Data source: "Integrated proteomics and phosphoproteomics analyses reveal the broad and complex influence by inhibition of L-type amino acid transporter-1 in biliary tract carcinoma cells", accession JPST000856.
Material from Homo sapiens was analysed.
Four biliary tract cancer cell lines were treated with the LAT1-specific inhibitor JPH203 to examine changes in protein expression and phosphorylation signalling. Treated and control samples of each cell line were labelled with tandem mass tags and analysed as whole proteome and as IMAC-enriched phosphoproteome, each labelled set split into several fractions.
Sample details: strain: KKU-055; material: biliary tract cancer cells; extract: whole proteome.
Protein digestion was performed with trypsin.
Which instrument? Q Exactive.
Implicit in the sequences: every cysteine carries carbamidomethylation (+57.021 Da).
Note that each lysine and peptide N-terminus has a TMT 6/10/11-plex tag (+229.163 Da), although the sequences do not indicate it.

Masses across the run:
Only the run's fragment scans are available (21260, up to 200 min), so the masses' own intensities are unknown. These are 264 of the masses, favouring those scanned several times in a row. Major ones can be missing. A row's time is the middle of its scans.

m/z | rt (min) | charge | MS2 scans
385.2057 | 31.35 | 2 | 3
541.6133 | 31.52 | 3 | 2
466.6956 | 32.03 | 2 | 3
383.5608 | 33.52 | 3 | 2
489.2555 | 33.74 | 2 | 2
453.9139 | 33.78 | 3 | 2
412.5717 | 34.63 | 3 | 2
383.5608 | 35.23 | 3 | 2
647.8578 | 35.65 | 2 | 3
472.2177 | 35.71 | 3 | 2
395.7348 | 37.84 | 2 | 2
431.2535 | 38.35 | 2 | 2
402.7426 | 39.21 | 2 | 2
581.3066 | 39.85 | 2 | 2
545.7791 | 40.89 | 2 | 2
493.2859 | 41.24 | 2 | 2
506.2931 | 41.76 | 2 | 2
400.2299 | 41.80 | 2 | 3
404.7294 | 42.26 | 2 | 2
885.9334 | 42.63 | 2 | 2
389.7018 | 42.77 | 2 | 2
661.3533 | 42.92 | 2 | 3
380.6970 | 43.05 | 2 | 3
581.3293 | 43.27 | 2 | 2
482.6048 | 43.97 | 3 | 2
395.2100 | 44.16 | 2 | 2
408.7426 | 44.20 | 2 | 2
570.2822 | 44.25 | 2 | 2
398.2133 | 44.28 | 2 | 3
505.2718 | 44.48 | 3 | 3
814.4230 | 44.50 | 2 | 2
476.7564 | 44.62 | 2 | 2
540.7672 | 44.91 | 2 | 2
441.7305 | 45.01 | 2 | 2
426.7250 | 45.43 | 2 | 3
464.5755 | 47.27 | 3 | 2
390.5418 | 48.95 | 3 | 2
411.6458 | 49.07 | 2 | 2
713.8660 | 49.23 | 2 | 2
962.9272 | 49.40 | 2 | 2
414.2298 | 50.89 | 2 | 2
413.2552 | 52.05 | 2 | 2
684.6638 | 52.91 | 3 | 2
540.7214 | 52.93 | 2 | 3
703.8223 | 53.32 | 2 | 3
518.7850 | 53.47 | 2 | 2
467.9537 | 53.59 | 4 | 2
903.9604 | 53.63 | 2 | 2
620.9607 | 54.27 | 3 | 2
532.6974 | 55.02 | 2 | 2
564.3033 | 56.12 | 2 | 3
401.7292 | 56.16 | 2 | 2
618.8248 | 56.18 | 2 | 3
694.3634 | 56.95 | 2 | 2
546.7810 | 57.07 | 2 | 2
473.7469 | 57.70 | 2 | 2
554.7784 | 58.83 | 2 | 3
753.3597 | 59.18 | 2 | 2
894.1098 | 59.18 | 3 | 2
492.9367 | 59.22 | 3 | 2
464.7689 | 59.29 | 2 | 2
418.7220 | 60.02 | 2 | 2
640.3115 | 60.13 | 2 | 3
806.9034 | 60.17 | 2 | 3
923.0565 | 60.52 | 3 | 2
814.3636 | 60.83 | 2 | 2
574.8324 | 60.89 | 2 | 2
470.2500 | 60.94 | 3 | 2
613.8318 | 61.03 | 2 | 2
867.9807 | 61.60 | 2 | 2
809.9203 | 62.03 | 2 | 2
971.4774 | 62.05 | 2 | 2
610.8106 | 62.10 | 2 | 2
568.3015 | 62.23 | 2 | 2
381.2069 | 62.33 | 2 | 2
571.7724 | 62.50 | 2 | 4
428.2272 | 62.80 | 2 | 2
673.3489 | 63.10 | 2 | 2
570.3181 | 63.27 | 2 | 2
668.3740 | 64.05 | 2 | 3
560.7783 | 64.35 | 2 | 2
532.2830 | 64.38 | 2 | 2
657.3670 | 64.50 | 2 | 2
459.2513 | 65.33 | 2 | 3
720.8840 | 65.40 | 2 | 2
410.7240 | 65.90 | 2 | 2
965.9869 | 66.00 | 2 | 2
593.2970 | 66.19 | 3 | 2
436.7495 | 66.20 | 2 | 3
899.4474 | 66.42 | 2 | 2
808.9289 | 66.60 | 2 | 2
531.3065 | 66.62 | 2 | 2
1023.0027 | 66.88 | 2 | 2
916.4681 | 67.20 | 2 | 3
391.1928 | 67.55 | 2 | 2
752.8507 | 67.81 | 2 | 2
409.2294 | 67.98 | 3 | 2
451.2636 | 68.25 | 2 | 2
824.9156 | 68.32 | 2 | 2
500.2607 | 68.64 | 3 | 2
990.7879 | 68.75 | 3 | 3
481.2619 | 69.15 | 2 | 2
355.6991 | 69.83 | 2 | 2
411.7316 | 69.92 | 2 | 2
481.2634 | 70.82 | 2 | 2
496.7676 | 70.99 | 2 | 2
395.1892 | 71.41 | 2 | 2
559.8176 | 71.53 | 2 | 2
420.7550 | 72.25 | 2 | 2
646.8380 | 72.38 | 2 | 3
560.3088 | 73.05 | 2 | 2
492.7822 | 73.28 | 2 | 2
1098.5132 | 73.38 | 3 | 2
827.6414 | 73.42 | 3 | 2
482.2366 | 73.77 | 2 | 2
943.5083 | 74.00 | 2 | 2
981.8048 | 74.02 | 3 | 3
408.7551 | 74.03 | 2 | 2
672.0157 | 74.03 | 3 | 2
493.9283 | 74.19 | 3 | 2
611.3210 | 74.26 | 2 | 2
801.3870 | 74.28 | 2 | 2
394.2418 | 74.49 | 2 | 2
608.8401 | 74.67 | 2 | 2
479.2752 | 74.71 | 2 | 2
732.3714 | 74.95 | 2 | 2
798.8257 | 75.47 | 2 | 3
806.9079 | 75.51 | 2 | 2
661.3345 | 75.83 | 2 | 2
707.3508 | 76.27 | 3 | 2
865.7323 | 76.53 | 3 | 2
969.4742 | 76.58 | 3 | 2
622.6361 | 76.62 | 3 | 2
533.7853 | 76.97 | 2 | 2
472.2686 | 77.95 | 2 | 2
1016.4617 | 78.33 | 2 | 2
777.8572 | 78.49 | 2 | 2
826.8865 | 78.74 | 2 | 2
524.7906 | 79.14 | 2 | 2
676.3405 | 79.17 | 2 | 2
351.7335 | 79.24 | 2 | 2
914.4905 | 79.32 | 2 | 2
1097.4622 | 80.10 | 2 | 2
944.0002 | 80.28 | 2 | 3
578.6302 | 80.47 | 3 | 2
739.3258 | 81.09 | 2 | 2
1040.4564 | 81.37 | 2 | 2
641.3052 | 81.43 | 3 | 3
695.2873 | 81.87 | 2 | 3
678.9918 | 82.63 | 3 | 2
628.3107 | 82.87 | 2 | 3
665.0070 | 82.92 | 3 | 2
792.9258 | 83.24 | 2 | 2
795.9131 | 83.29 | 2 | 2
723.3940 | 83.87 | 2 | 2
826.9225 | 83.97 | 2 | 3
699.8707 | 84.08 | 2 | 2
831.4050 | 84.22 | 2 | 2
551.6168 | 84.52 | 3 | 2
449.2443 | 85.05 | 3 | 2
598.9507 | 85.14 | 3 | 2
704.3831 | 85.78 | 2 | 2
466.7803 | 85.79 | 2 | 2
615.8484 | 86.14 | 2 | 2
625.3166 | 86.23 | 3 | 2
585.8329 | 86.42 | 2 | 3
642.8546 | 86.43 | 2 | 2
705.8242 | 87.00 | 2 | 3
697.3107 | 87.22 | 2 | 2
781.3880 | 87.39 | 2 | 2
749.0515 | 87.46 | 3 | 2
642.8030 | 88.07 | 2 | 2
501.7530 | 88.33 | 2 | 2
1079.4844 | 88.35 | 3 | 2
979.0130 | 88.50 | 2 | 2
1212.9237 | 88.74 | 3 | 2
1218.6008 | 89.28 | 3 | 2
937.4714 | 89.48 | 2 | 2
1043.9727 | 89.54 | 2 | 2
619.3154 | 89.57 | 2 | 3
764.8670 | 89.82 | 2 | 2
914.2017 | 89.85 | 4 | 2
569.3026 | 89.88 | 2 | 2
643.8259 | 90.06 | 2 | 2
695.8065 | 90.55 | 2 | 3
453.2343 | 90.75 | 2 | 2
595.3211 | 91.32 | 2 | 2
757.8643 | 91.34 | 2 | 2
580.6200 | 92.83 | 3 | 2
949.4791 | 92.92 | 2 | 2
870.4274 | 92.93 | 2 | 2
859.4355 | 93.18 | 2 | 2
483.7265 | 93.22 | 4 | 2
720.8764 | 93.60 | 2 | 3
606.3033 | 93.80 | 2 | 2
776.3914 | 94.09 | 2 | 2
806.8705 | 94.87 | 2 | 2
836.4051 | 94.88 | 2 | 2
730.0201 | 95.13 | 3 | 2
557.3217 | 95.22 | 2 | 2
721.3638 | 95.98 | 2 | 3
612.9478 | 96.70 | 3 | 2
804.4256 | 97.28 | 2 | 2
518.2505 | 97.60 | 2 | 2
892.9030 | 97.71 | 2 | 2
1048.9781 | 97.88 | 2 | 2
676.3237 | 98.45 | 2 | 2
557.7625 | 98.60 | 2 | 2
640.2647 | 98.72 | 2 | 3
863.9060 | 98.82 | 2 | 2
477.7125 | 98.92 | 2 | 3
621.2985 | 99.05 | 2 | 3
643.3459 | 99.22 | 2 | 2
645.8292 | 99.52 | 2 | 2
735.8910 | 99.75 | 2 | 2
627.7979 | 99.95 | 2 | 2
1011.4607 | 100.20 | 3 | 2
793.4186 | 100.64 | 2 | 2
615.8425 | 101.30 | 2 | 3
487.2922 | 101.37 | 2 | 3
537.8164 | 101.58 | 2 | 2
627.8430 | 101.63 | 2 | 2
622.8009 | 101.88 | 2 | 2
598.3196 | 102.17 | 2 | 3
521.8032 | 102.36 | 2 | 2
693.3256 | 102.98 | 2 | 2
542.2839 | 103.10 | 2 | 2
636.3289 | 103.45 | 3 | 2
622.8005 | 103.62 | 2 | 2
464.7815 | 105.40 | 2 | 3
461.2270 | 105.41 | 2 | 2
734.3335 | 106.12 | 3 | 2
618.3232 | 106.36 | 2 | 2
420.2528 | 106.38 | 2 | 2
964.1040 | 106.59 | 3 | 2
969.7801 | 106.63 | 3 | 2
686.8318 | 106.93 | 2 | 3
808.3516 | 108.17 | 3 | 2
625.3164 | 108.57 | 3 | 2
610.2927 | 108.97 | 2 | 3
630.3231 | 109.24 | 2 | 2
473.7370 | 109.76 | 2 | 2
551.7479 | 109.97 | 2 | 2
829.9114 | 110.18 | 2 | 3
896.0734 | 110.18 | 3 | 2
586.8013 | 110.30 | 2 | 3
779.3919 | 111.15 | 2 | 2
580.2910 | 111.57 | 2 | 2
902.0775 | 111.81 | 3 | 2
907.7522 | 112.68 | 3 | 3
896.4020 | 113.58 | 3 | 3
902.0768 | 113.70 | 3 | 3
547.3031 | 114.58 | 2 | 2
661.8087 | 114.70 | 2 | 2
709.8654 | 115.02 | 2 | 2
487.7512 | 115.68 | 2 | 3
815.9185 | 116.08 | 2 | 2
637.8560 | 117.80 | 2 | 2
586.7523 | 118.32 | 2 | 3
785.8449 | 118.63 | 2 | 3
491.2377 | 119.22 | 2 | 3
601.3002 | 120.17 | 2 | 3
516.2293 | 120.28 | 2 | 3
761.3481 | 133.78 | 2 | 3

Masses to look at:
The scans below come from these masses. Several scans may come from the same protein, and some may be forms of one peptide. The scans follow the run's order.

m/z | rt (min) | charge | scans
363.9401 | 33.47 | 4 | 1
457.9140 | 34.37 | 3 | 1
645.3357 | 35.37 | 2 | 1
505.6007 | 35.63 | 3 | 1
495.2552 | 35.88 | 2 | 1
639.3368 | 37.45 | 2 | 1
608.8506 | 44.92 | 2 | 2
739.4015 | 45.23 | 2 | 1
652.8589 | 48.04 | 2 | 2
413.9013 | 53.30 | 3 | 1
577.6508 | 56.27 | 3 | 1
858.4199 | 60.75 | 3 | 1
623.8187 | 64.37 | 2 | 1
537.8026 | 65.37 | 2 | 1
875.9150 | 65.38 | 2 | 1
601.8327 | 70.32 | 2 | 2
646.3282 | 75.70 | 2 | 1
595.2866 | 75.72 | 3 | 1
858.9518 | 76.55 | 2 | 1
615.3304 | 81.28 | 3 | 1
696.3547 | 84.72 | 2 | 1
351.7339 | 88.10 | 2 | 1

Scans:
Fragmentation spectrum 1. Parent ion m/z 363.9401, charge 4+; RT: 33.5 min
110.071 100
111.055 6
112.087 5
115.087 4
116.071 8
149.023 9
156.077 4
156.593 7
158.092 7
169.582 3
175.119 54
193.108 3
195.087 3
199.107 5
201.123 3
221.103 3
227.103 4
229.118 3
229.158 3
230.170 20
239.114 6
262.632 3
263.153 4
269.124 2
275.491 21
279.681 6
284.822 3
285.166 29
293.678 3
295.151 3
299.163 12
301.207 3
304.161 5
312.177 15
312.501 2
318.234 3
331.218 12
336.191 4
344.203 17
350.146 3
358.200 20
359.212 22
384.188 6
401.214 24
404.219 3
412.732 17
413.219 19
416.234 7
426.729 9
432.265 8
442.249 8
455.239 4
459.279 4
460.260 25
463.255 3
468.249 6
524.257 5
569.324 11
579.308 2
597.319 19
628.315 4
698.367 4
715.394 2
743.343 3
Peptide matches:
- ETHLDSQTHR | 0.99
Ions assigned: {"110.071": "H immonium", "112.087": "R-NH3 immonium", "156.593": "y2(2+)", "158.092": "y1-NH3", "175.119": "y1", "201.123": "internal LD-CO", "221.103": "internal TH-H2O", "229.118": "internal LD", "230.170": "intact tag", "239.114": "internal TH", "262.632": "y4-NH3(2+)", "295.151": "y2-NH3", "299.163": "b3(2+)", "312.177": "y2", "331.218": "a1", "359.212": "b1", "432.265": "a2", "442.249": "b2-H2O", "460.260": "b2", "524.257": "y4-NH3", "569.324": "a3", "579.308": "b3-H2O", "597.319": "b3", "628.315": "y5", "743.343": "y6"}

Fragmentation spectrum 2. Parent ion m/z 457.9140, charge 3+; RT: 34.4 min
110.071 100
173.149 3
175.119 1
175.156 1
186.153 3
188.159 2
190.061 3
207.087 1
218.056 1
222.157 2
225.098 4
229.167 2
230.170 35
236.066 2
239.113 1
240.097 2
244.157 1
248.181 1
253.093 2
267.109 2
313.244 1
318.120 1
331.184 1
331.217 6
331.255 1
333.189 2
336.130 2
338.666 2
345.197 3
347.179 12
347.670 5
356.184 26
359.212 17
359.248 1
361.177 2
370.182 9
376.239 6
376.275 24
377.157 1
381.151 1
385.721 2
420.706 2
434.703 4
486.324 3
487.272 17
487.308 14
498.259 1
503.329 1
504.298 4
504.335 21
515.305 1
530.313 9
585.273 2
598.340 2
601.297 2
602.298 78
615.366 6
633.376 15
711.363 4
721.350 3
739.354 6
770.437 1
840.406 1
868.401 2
Peptide matches:
- EQDHEQK | 0.99
Ions assigned: {"110.071": "H immonium", "225.098": "internal DH-CO", "230.170": "intact tag", "239.113": "internal HE-CO", "244.157": "y2-NH3(2+)", "253.093": "internal DH", "267.109": "internal HE", "331.217": "a1", "359.212": "b1", "359.248": "y1-NH3", "361.177": "b4-H2O(2+)", "370.182": "b4(2+)", "376.275": "y1", "381.151": "internal QDH", "385.721": "y4(2+)", "434.703": "b5(2+)", "486.324": "y2-H2O", "487.272": "b2", "487.308": "y2-NH3", "498.259": "y6-H2O(2+)", "504.335": "y2", "585.273": "b3-NH3", "602.298": "b3", "615.366": "y3-H2O", "633.376": "y3", "711.363": "a4", "721.350": "b4-H2O", "739.354": "b4", "770.437": "y4", "840.406": "a5", "868.401": "b5"}

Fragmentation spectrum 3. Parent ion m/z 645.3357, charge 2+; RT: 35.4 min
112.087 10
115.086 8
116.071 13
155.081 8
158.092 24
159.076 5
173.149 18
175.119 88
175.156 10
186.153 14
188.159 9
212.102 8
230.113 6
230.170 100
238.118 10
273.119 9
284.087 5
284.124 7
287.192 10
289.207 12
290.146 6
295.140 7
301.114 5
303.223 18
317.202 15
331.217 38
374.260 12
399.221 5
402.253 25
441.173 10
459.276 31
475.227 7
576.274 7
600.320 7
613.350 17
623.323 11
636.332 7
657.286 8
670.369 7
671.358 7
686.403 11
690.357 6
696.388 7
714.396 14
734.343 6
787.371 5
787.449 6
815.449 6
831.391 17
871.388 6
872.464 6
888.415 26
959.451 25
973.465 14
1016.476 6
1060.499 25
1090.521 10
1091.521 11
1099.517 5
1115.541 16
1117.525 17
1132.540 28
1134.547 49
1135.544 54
Peptide matches:
- TAGPGTTGQDR | 0.99
Ions assigned: {"112.087": "R-NH3 immonium", "155.081": "internal GP", "158.092": "y1-NH3", "159.076": "internal GT", "175.119": "y1", "212.102": "internal GPG", "230.170": "intact tag", "273.119": "y2-NH3", "290.146": "y2", "301.114": "internal GQD", "303.223": "a1", "331.217": "b1", "374.260": "a2", "402.253": "b2", "459.276": "b3", "475.227": "y4", "576.274": "y5", "613.350": "b5", "636.332": "parent-H2O(2+)", "686.403": "a6", "696.388": "b6-H2O", "714.396": "b6", "734.343": "y7", "787.449": "a7", "815.449": "b7", "831.391": "y8", "871.388": "y9-NH3", "872.464": "b8", "888.415": "y9", "959.451": "y10", "1115.541": "b10"}

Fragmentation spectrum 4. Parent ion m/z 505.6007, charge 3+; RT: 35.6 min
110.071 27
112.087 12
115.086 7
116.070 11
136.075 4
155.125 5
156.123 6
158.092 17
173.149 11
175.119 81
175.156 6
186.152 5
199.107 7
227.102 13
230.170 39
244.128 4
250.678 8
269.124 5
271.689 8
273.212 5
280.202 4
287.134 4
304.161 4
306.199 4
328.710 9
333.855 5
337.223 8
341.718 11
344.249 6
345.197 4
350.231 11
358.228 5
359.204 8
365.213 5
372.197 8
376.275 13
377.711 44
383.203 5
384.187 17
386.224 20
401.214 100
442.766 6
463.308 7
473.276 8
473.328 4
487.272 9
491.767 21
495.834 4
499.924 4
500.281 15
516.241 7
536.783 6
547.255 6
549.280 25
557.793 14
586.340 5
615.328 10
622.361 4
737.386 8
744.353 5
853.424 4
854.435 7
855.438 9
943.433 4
Peptide matches:
- RRNDLDDPER | 0.99
Ions assigned: {"112.087": "R-NH3 immonium", "158.092": "y1-NH3", "175.119": "y1", "199.107": "internal PE-CO", "227.102": "internal PE", "230.170": "intact tag", "271.689": "b2(2+)", "287.134": "y2-NH3", "304.161": "y2", "328.710": "b3(2+)", "377.711": "b4-NH3(2+)", "383.203": "y3-H2O", "384.187": "y3-NH3", "386.224": "b4(2+)", "401.214": "y3", "442.766": "b5(2+)", "491.767": "b6-NH3(2+)", "499.924": "parent-NH3(3+)", "500.281": "b6(2+)", "516.241": "y4", "549.280": "b7-NH3(2+)", "557.793": "b7(2+)", "744.353": "y6"}

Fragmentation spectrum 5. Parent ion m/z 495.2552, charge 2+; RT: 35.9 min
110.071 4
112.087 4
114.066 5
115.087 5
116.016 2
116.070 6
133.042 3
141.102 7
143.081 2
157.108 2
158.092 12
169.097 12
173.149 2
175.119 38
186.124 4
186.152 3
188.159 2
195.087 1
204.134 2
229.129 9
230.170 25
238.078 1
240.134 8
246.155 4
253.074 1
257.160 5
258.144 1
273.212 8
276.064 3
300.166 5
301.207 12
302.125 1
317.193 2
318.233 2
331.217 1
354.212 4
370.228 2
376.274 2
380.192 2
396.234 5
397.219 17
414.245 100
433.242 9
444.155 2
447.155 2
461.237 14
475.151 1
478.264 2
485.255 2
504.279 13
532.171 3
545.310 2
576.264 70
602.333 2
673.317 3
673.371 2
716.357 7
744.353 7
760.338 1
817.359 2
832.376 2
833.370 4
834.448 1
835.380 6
Peptide matches:
- ACDPAAR | 0.99
Ions assigned: {"112.087": "R-NH3 immonium", "115.087": "internal AA-CO", "133.042": "C(cam) immonium", "141.102": "internal PA-CO", "143.081": "internal AA", "157.108": "y1-H2O", "158.092": "y1-NH3", "169.097": "internal PA", "175.119": "y1", "229.129": "y2-NH3", "230.170": "intact tag", "240.134": "internal PAA", "246.155": "y2", "273.212": "a1", "276.064": "internal CD", "300.166": "y3-NH3", "301.207": "b1", "317.193": "y3", "396.234": "y4-H2O", "397.219": "y4-NH3", "414.245": "y4", "433.242": "a2", "444.155": "internal CDPA", "461.237": "b2", "576.264": "b3", "673.317": "b4", "716.357": "a5", "744.353": "b5"}

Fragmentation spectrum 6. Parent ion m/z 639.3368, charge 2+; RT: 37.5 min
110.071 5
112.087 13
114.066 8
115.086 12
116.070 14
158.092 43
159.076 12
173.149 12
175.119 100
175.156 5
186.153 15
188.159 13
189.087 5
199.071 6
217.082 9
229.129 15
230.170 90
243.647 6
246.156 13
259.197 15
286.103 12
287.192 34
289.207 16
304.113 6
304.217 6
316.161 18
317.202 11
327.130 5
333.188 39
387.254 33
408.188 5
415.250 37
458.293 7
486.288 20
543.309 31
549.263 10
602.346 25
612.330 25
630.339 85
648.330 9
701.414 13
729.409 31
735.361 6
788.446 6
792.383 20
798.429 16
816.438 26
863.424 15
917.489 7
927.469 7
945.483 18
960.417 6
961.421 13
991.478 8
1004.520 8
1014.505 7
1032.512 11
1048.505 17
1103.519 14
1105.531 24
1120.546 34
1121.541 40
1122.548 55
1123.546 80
Peptide matches:
- GQAGSVSESAR | 0.99
Ions assigned: {"112.087": "R-NH3 immonium", "158.092": "y1-NH3", "159.076": "internal SA", "175.119": "y1", "189.087": "internal SE-CO", "199.071": "internal SE-H2O", "217.082": "internal SE", "229.129": "y2-NH3", "230.170": "intact tag", "246.156": "y2", "259.197": "a1", "286.103": "internal SES-H2O", "287.192": "b1", "304.113": "internal SES", "316.161": "y3-NH3", "333.188": "y3", "387.254": "a2", "415.250": "b2", "458.293": "a3", "486.288": "b3", "543.309": "b4", "549.263": "y5", "602.346": "a5", "612.330": "b5-H2O", "630.339": "b5", "648.330": "y6", "701.414": "a6", "729.409": "b6", "735.361": "y7", "788.446": "a7", "792.383": "y8", "798.429": "b7-H2O", "816.438": "b7", "863.424": "y9", "917.489": "a8", "927.469": "b8-H2O", "945.483": "b8", "991.478": "y10", "1004.520": "a9", "1014.505": "b9-H2O", "1032.512": "b9"}

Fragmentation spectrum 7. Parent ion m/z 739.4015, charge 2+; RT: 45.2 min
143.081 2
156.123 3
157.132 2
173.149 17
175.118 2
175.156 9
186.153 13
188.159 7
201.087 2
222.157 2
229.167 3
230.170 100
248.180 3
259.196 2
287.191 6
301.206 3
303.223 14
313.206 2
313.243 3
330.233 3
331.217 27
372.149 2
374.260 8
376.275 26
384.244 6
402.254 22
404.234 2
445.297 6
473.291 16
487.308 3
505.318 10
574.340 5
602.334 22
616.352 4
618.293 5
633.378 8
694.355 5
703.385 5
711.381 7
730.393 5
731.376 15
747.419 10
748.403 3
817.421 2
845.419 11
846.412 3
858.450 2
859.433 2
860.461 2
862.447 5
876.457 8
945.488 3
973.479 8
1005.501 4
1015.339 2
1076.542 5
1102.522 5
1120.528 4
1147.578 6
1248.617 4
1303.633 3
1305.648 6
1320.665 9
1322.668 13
Peptide matches:
- TAAEENQEK | 0.99
Ions assigned: {"143.081": "internal AA", "201.087": "internal AE", "230.170": "intact tag", "303.223": "a1", "331.217": "b1", "372.149": "internal ENQ", "374.260": "a2", "376.275": "y1", "384.244": "b2-H2O", "402.254": "b2", "445.297": "a3", "473.291": "b3", "487.308": "y2-H2O", "505.318": "y2", "574.340": "a4", "602.334": "b4", "616.352": "y3-NH3", "633.378": "y3", "703.385": "a5", "730.393": "parent-H2O(2+)", "731.376": "b5", "747.419": "y4", "817.421": "a6", "845.419": "b6", "858.450": "y5-H2O", "859.433": "y5-NH3", "876.457": "y5", "945.488": "a7", "973.479": "b7", "1005.501": "y6", "1076.542": "y7", "1102.522": "b8", "1147.578": "y8"}

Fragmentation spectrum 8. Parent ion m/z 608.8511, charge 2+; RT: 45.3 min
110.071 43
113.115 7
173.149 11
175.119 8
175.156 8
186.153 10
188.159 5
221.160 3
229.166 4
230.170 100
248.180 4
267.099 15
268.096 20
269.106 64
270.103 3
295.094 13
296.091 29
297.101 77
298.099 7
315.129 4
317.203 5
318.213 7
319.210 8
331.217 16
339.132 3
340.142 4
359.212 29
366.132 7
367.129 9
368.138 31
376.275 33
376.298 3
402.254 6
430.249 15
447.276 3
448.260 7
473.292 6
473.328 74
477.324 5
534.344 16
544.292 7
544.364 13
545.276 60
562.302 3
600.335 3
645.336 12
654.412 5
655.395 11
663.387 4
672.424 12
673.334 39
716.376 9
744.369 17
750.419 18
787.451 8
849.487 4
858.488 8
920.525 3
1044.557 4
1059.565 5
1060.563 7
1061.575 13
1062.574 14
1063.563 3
Peptide matches:
- EAN(+0.98)QAPK | 0.99
Ions assigned: {"230.170": "intact tag", "315.129": "internal AN(+0.98)Q", "331.217": "a1", "359.212": "b1", "376.275": "y1", "402.254": "a2", "430.249": "b2", "473.328": "y2", "544.364": "y3", "545.276": "b3", "600.335": "parent-NH3(2+)", "645.336": "a4", "654.412": "y4-H2O", "655.395": "y4-NH3", "672.424": "y4", "673.334": "b4", "716.376": "a5", "744.369": "b5", "787.451": "y5", "858.488": "y6"}

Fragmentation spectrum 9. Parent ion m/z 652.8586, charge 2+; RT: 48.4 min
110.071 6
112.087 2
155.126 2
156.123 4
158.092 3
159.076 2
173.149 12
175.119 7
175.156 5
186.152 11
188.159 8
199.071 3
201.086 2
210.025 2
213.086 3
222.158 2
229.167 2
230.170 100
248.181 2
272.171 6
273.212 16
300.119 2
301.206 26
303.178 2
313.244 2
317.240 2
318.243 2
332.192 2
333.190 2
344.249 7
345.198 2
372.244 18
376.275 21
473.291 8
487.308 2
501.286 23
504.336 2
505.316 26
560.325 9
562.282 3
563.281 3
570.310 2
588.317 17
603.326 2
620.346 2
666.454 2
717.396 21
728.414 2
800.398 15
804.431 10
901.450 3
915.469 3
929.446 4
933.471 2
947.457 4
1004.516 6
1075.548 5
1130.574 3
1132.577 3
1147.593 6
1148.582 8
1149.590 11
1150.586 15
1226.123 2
Peptide matches:
- AAESPDQ(+0.98)K | 0.99
Ions assigned: {"201.086": "internal AE", "213.086": "internal PD", "230.170": "intact tag", "273.212": "a1", "300.119": "internal SPD", "301.206": "b1", "344.249": "a2", "372.244": "b2", "376.275": "y1", "473.291": "a3", "487.308": "y2-H2O", "501.286": "b3", "505.316": "y2", "560.325": "a4", "570.310": "b4-H2O", "588.317": "b4", "620.346": "y3", "717.396": "y4", "800.398": "b6", "804.431": "y5", "901.450": "a7", "915.469": "y6-H2O", "929.446": "b7", "933.471": "y6", "1004.516": "y7"}

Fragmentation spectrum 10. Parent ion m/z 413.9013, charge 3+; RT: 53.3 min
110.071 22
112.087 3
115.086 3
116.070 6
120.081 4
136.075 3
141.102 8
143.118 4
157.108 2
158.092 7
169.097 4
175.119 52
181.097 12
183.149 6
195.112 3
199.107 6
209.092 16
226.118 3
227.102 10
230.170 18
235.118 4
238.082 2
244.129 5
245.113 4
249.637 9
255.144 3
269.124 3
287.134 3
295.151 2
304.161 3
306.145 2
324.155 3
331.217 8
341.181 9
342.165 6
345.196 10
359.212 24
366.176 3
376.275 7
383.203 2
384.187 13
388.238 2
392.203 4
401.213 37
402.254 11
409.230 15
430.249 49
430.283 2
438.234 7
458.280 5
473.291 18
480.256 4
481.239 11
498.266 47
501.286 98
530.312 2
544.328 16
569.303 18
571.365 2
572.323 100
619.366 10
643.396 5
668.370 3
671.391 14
Peptide matches:
- EAAAVAPPER | 0.99
Ions assigned: {"112.087": "R-NH3 immonium", "141.102": "internal AP-CO", "157.108": "y1-H2O", "158.092": "y1-NH3", "169.097": "internal AP", "175.119": "y1", "195.112": "internal PP", "199.107": "internal PE-CO", "209.092": "internal PE-H2O", "227.102": "internal PE", "230.170": "intact tag", "249.637": "y4(2+)", "287.134": "y2-NH3", "304.161": "y2", "306.145": "internal PPE-H2O", "324.155": "internal PPE", "331.217": "a1", "359.212": "b1", "383.203": "y3-H2O", "384.187": "y3-NH3", "401.213": "y3", "402.254": "a2", "430.249": "b2", "473.291": "a3", "480.256": "y4-H2O", "481.239": "y4-NH3", "498.266": "y4", "501.286": "b3", "544.328": "a4", "569.303": "y5", "572.323": "b4", "643.396": "a5", "668.370": "y6", "671.391": "b5"}

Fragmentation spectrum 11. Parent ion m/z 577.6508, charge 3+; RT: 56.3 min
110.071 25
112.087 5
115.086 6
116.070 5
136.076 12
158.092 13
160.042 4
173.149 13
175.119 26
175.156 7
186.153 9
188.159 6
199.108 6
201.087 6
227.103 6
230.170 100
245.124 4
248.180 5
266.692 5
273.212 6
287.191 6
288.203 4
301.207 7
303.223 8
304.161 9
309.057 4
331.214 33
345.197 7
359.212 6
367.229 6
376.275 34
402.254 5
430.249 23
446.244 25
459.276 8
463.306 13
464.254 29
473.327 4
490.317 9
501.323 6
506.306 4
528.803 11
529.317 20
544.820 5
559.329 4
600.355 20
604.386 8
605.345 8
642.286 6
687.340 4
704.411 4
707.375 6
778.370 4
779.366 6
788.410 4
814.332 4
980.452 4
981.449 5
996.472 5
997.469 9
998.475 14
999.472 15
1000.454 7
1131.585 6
Peptide matches:
- AEVAPEEDERK | 0.99
Ions assigned: {"112.087": "R-NH3 immonium", "230.170": "intact tag", "266.692": "y2(2+)", "273.212": "a1", "301.207": "b1", "331.214": "y3(2+)", "376.275": "y1", "402.254": "a2", "430.249": "b2", "501.323": "a3", "529.317": "b3", "600.355": "b4", "1131.585": "y7"}

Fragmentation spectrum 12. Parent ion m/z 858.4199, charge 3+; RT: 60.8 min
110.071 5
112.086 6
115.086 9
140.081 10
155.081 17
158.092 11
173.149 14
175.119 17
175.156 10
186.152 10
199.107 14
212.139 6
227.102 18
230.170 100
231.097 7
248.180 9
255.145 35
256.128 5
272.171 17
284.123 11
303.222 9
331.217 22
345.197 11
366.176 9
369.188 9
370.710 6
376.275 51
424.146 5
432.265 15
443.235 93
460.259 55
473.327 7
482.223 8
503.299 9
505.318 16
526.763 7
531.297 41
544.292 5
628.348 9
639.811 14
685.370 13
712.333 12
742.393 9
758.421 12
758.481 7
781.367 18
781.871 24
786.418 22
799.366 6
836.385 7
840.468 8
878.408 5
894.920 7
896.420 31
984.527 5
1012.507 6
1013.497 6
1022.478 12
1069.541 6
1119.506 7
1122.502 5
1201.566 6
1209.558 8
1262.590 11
Peptide matches:
- TEAPGTPEGPEPERPSPGDGNPR | 0.99
Ions assigned: {"112.086": "R-NH3 immonium", "155.081": "internal PG", "158.092": "y1-NH3", "175.119": "y1", "199.107": "internal TP", "227.102": "internal PE", "230.170": "intact tag", "255.145": "y2-NH3", "256.128": "internal PGT", "272.171": "y2", "284.123": "internal PEG", "303.222": "a1", "331.217": "b1", "369.188": "y3-NH3", "432.265": "a2", "443.235": "y4", "460.259": "b2", "482.223": "internal PGTPE", "503.299": "a3", "526.763": "y10(2+)", "531.297": "b3", "628.348": "b4", "639.811": "y12(2+)", "685.370": "b5", "712.333": "y7", "758.421": "a6", "781.367": "y15(2+)", "781.871": "y15(2+) M+1", "786.418": "b6", "799.366": "y8", "878.408": "y9-H2O", "896.420": "y9", "1012.507": "b8", "1069.541": "b9"}

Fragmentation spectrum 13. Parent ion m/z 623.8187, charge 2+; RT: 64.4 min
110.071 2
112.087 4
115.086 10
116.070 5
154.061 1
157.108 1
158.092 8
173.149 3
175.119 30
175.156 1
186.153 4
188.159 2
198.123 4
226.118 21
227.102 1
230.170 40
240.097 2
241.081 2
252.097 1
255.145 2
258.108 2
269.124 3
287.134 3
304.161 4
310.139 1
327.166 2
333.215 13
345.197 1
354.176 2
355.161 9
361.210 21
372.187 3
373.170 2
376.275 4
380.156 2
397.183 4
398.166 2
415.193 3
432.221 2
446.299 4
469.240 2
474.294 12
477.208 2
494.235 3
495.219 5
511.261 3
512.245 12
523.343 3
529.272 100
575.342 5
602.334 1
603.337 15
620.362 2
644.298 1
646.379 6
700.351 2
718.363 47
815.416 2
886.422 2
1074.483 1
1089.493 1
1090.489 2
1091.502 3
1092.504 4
Peptide matches:
- MLEDPQER | 0.99
Ions assigned: {"112.087": "R-NH3 immonium", "157.108": "y1-H2O", "158.092": "y1-NH3", "175.119": "y1", "198.123": "internal PQ-CO", "226.118": "internal PQ", "230.170": "intact tag", "240.097": "internal QE-H2O", "258.108": "internal QE", "287.134": "y2-NH3", "304.161": "y2", "333.215": "a1", "355.161": "internal PQE", "361.210": "b1", "415.193": "y3-NH3", "432.221": "y3", "446.299": "a2", "474.294": "b2", "511.261": "y4-H2O", "512.245": "y4-NH3", "529.272": "y4", "575.342": "a3", "603.337": "b3", "644.298": "y5", "700.351": "b4-H2O", "718.363": "b4", "815.416": "b5", "886.422": "y7"}

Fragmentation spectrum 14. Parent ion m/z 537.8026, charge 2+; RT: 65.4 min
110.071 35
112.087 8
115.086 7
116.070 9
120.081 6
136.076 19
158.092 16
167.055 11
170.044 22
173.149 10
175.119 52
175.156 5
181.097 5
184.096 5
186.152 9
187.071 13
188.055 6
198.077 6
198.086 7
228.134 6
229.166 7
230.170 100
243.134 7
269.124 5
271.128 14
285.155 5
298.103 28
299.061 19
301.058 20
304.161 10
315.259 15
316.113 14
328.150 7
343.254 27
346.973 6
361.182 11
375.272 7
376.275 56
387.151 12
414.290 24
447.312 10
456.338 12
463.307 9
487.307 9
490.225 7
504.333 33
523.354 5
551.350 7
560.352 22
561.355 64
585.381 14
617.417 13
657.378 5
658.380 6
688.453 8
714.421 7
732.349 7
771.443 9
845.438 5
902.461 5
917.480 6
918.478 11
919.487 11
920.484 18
Peptide matches:
- LLEEGER | 0.99
Ions assigned: {"112.087": "R-NH3 immonium", "158.092": "y1-NH3", "175.119": "y1", "230.170": "intact tag", "304.161": "y2", "315.259": "a1", "343.254": "b1", "361.182": "y3", "456.338": "b2", "490.225": "y4", "585.381": "b3", "714.421": "b4", "732.349": "y6", "771.443": "b5"}

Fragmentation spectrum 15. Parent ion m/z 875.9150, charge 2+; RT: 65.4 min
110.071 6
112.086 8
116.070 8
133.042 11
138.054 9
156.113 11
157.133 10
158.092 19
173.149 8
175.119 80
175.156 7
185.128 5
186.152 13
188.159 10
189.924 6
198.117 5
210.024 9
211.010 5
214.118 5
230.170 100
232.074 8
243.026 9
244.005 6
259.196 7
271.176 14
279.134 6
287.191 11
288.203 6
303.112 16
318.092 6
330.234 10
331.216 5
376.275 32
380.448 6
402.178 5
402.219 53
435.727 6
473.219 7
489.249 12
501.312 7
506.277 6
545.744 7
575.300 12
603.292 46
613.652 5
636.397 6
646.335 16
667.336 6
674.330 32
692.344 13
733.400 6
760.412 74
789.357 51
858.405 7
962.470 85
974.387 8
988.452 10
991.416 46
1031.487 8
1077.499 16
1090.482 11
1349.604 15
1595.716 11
Peptide matches:
- GDSNAN(+0.98)SDVCAAALR | 0.99
Ions assigned: {"112.086": "R-NH3 immonium", "133.042": "C(cam) immonium", "157.133": "internal AL-CO", "158.092": "y1-NH3", "175.119": "y1", "185.128": "internal AL", "214.118": "internal AAA", "230.170": "intact tag", "232.074": "internal CA", "259.196": "a1", "271.176": "y2-NH3", "287.191": "b1", "288.203": "y2", "303.112": "internal CAA", "318.092": "internal N(+0.98)SD", "402.178": "internal VCAA", "402.219": "b2", "489.249": "b3", "501.312": "y5", "575.300": "a4", "603.292": "b4", "646.335": "a5", "674.330": "b5", "760.412": "y7", "789.357": "b6", "858.405": "y8-NH3", "962.470": "y9", "974.387": "b8-NH3", "991.416": "b8", "1077.499": "y10", "1090.482": "b9", "1349.604": "y13"}

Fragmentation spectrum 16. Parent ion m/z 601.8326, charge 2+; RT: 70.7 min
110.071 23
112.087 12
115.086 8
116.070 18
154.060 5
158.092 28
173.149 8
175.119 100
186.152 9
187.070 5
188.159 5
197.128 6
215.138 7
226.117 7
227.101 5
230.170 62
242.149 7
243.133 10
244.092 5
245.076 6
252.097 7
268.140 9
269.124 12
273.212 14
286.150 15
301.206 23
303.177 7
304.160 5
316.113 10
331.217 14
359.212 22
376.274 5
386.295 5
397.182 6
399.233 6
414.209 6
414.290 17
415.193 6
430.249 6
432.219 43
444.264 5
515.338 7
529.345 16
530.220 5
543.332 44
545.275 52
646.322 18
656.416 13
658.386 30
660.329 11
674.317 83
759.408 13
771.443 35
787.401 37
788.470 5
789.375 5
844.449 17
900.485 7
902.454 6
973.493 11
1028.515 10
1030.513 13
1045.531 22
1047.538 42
Peptide matches:
- ALELDQER | 0.99
Ions assigned: {"112.087": "R-NH3 immonium", "158.092": "y1-NH3", "175.119": "y1", "230.170": "intact tag", "273.212": "a1", "286.150": "y2-H2O", "301.206": "b1", "304.160": "y2", "386.295": "a2", "414.209": "y3-H2O", "414.290": "b2", "415.193": "y3-NH3", "432.219": "y3", "515.338": "a3", "530.220": "y4-NH3", "543.332": "b3", "656.416": "b4", "660.329": "y5", "771.443": "b5", "789.375": "y6", "902.454": "y7"}

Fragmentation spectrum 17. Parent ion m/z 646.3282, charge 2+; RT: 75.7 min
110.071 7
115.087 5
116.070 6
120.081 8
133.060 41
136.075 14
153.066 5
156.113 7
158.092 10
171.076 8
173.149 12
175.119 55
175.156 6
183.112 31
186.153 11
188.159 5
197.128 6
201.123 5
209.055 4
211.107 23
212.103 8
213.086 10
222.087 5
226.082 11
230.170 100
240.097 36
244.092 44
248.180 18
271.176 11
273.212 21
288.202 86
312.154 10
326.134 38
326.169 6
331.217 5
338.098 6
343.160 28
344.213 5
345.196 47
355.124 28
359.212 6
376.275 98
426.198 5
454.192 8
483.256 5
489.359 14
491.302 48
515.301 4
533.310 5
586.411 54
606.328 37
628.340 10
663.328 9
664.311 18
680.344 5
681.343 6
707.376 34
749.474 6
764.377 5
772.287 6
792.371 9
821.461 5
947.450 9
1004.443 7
Peptide matches:
- N(+0.98)FGDQPDIR | 0.98
Ions assigned: {"120.081": "F immonium", "158.092": "y1-NH3", "175.119": "y1", "230.170": "intact tag", "271.176": "y2-NH3", "288.202": "y2", "326.169": "internal PDI", "345.196": "b1", "483.256": "y4-NH3", "628.340": "y5", "664.311": "b4", "764.377": "a5", "792.371": "b5", "947.450": "y8", "1004.443": "b7"}

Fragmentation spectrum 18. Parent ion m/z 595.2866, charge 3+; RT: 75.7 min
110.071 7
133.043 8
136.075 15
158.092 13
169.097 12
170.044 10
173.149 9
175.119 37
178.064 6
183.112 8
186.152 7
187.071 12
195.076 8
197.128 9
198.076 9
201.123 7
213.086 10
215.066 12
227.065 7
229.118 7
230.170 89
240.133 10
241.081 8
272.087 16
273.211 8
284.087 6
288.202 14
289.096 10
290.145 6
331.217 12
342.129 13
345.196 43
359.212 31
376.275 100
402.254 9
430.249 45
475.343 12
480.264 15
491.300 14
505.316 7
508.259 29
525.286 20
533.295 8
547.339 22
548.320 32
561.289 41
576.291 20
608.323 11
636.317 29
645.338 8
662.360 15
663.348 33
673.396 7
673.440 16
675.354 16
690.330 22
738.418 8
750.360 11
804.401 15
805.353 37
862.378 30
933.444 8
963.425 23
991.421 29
Peptide matches:
- DYQNTEEVCQLR | 0.99
Ions assigned: {"133.043": "C(cam) immonium", "136.075": "Y immonium", "158.092": "y1-NH3", "175.119": "y1", "230.170": "intact tag", "288.202": "y2", "345.196": "b1", "480.264": "a2", "508.259": "b2", "576.291": "y4", "608.323": "a3", "636.317": "b3", "675.354": "y5", "750.360": "b4", "804.401": "y6", "933.444": "y7", "963.425": "b6-NH3"}

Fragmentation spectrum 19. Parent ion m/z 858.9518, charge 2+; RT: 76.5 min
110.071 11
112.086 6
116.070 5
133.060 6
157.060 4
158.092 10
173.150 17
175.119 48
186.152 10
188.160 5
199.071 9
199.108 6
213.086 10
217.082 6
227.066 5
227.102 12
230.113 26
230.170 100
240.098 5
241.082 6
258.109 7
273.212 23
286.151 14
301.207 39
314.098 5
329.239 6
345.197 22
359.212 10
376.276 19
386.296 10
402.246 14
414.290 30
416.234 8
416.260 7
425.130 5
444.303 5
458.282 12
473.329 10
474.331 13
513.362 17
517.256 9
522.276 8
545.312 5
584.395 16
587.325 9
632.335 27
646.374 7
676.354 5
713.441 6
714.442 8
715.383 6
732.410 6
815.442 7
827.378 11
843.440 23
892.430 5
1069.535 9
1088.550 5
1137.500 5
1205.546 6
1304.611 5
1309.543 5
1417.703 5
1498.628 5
Peptide matches:
- ALVAEQEDSEIQR | 0.99
Ions assigned: {"112.086": "R-NH3 immonium", "158.092": "y1-NH3", "175.119": "y1", "230.170": "intact tag", "273.212": "a1", "286.151": "y2-NH3", "301.207": "b1", "386.296": "a2", "414.290": "b2", "416.260": "y3", "513.362": "b3", "584.395": "b4", "632.335": "y5", "713.441": "b5"}

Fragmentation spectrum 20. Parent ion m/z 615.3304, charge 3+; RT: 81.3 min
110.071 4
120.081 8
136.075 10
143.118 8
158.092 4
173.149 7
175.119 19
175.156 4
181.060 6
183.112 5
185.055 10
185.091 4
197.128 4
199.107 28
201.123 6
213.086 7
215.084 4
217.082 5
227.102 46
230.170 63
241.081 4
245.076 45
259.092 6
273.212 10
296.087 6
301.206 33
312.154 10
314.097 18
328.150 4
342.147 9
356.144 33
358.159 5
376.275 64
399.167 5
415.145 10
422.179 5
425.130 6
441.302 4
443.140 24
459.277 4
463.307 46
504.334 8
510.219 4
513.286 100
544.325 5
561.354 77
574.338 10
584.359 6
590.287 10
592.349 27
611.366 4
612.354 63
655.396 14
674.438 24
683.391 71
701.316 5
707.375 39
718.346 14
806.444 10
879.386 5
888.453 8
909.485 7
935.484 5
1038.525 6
Peptide matches:
- APDVAPEEVDESK | 0.99
Ions assigned: {"185.091": "internal PD-CO", "199.107": "internal PE-CO", "213.086": "internal PD", "217.082": "internal ES", "227.102": "internal PE", "230.170": "intact tag", "241.081": "internal EE-H2O", "245.076": "internal DE", "259.092": "internal EE", "273.212": "a1", "301.206": "b1", "312.154": "internal PDV", "356.144": "internal PEE", "358.159": "internal EEV", "376.275": "y1", "463.307": "y2", "513.286": "b3", "574.338": "y3-H2O", "584.359": "a4", "592.349": "y3", "612.354": "b4", "655.396": "a5", "683.391": "b5", "707.375": "y4", "806.444": "y5", "909.485": "b7", "935.484": "y6", "1038.525": "b8"}

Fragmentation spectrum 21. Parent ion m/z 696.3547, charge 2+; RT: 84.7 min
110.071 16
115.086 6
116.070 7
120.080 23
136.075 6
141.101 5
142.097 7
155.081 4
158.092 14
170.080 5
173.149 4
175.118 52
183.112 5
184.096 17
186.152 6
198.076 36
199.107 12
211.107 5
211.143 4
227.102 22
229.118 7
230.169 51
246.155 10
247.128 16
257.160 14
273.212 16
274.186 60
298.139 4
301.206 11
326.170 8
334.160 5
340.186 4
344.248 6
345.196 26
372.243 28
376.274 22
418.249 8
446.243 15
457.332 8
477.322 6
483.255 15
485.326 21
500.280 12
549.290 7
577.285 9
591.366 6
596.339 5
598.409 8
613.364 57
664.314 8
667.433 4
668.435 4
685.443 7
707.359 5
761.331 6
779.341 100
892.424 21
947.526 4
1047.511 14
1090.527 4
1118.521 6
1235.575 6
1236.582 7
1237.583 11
Peptide matches:
- DTMSDLPEVR | 0.99
Ions assigned: {"158.092": "y1-NH3", "175.118": "y1", "199.107": "internal PE-CO", "211.143": "internal LP", "227.102": "internal PE", "229.118": "internal DL", "230.169": "intact tag", "257.160": "y2-NH3", "274.186": "y2", "326.170": "internal DLP", "340.186": "internal LPE", "345.196": "b1", "418.249": "a2", "446.243": "b2", "483.255": "y4-NH3", "500.280": "y4", "549.290": "a3", "577.285": "b3", "596.339": "y5-NH3", "613.364": "y5", "664.314": "b4", "761.331": "b5-H2O", "779.341": "b5", "892.424": "b6", "1047.511": "y9", "1090.527": "a8", "1118.521": "b8"}

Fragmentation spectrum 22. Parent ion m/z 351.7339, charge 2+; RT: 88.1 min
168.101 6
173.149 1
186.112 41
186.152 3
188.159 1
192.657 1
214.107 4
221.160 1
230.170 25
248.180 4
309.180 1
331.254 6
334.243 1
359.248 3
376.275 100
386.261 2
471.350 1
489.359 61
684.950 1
Peptide matches: no reliable match

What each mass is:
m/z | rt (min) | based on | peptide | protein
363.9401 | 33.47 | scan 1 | ETHLDSQTHR | CCDC14
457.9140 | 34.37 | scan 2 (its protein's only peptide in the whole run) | EQDHEQK | POLR1D (rests on one peptide)
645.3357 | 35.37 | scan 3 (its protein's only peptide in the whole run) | TAGPGTTGQDR | HOXB7 (rests on one peptide)
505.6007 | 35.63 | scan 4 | RRNDLDDPER | SF3B3
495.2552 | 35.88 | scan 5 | ACDPAAR | DNMT1
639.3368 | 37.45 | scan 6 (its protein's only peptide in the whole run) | GQAGSVSESAR | FZD6 (rests on one peptide)
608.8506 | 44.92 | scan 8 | EAN(+0.98)QAPK | LRRC59
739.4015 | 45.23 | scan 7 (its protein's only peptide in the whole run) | TAAEENQEK | WASHC4 (rests on one peptide)
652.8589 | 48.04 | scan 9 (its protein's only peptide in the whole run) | AAESPDQ(+0.98)K | SLC16A1 (rests on one peptide)
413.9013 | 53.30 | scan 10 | EAAAVAPPER | PPP1R9B
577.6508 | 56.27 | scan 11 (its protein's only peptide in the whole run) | AEVAPEEDERK | ATF3 (rests on one peptide)
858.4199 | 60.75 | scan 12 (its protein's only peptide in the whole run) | TEAPGTPEGPEPERPSPGDGNPR | SLC12A7 (rests on one peptide)
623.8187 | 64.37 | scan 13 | MLEDPQER | DDX23
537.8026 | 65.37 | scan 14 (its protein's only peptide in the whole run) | LLEEGER | GCC1 (rests on one peptide)
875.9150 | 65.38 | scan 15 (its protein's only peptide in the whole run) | GDSNAN(+0.98)SDVCAAALR | PELP1 (rests on one peptide)
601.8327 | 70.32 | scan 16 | ALELDQER | RDX
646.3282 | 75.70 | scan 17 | N(+0.98)FGDQPDIR | SF3B3
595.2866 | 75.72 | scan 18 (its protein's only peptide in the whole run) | DYQNTEEVCQLR | KNTC1 (rests on one peptide)
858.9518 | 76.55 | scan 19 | ALVAEQEDSEIQR | CCDC14
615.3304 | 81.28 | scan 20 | APDVAPEEVDESK | PPP1R9B
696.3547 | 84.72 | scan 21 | DTMSDLPEVR | DNMT1
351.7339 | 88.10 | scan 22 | unlabelled | -

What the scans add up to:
- Scans 1 and 19: 2 peptides of Coiled-coil domain-containing protein 14 (CCDC14, Q49A88). These scans cover residues 364-373 and 443-455 of its 953 residues.
- Scans 4 and 17: 2 peptides of Splicing factor 3B subunit 3 (SF3B3, Q15393). These scans cover residues 260-268 and 274-283 of its 1217 residues.
- Scans 5 and 21: 2 peptides of DNA (cytosine-5)-methyltransferase 1 (DNMT1, P26358). These scans cover residues 1369-1378 and 1484-1490 of its 1616 residues.
- Scans 10 and 20: 2 peptides of Neurabin-2 (PPP1R9B, Q96SB3). These scans cover residues 355-364 and 371-383 of its 817 residues.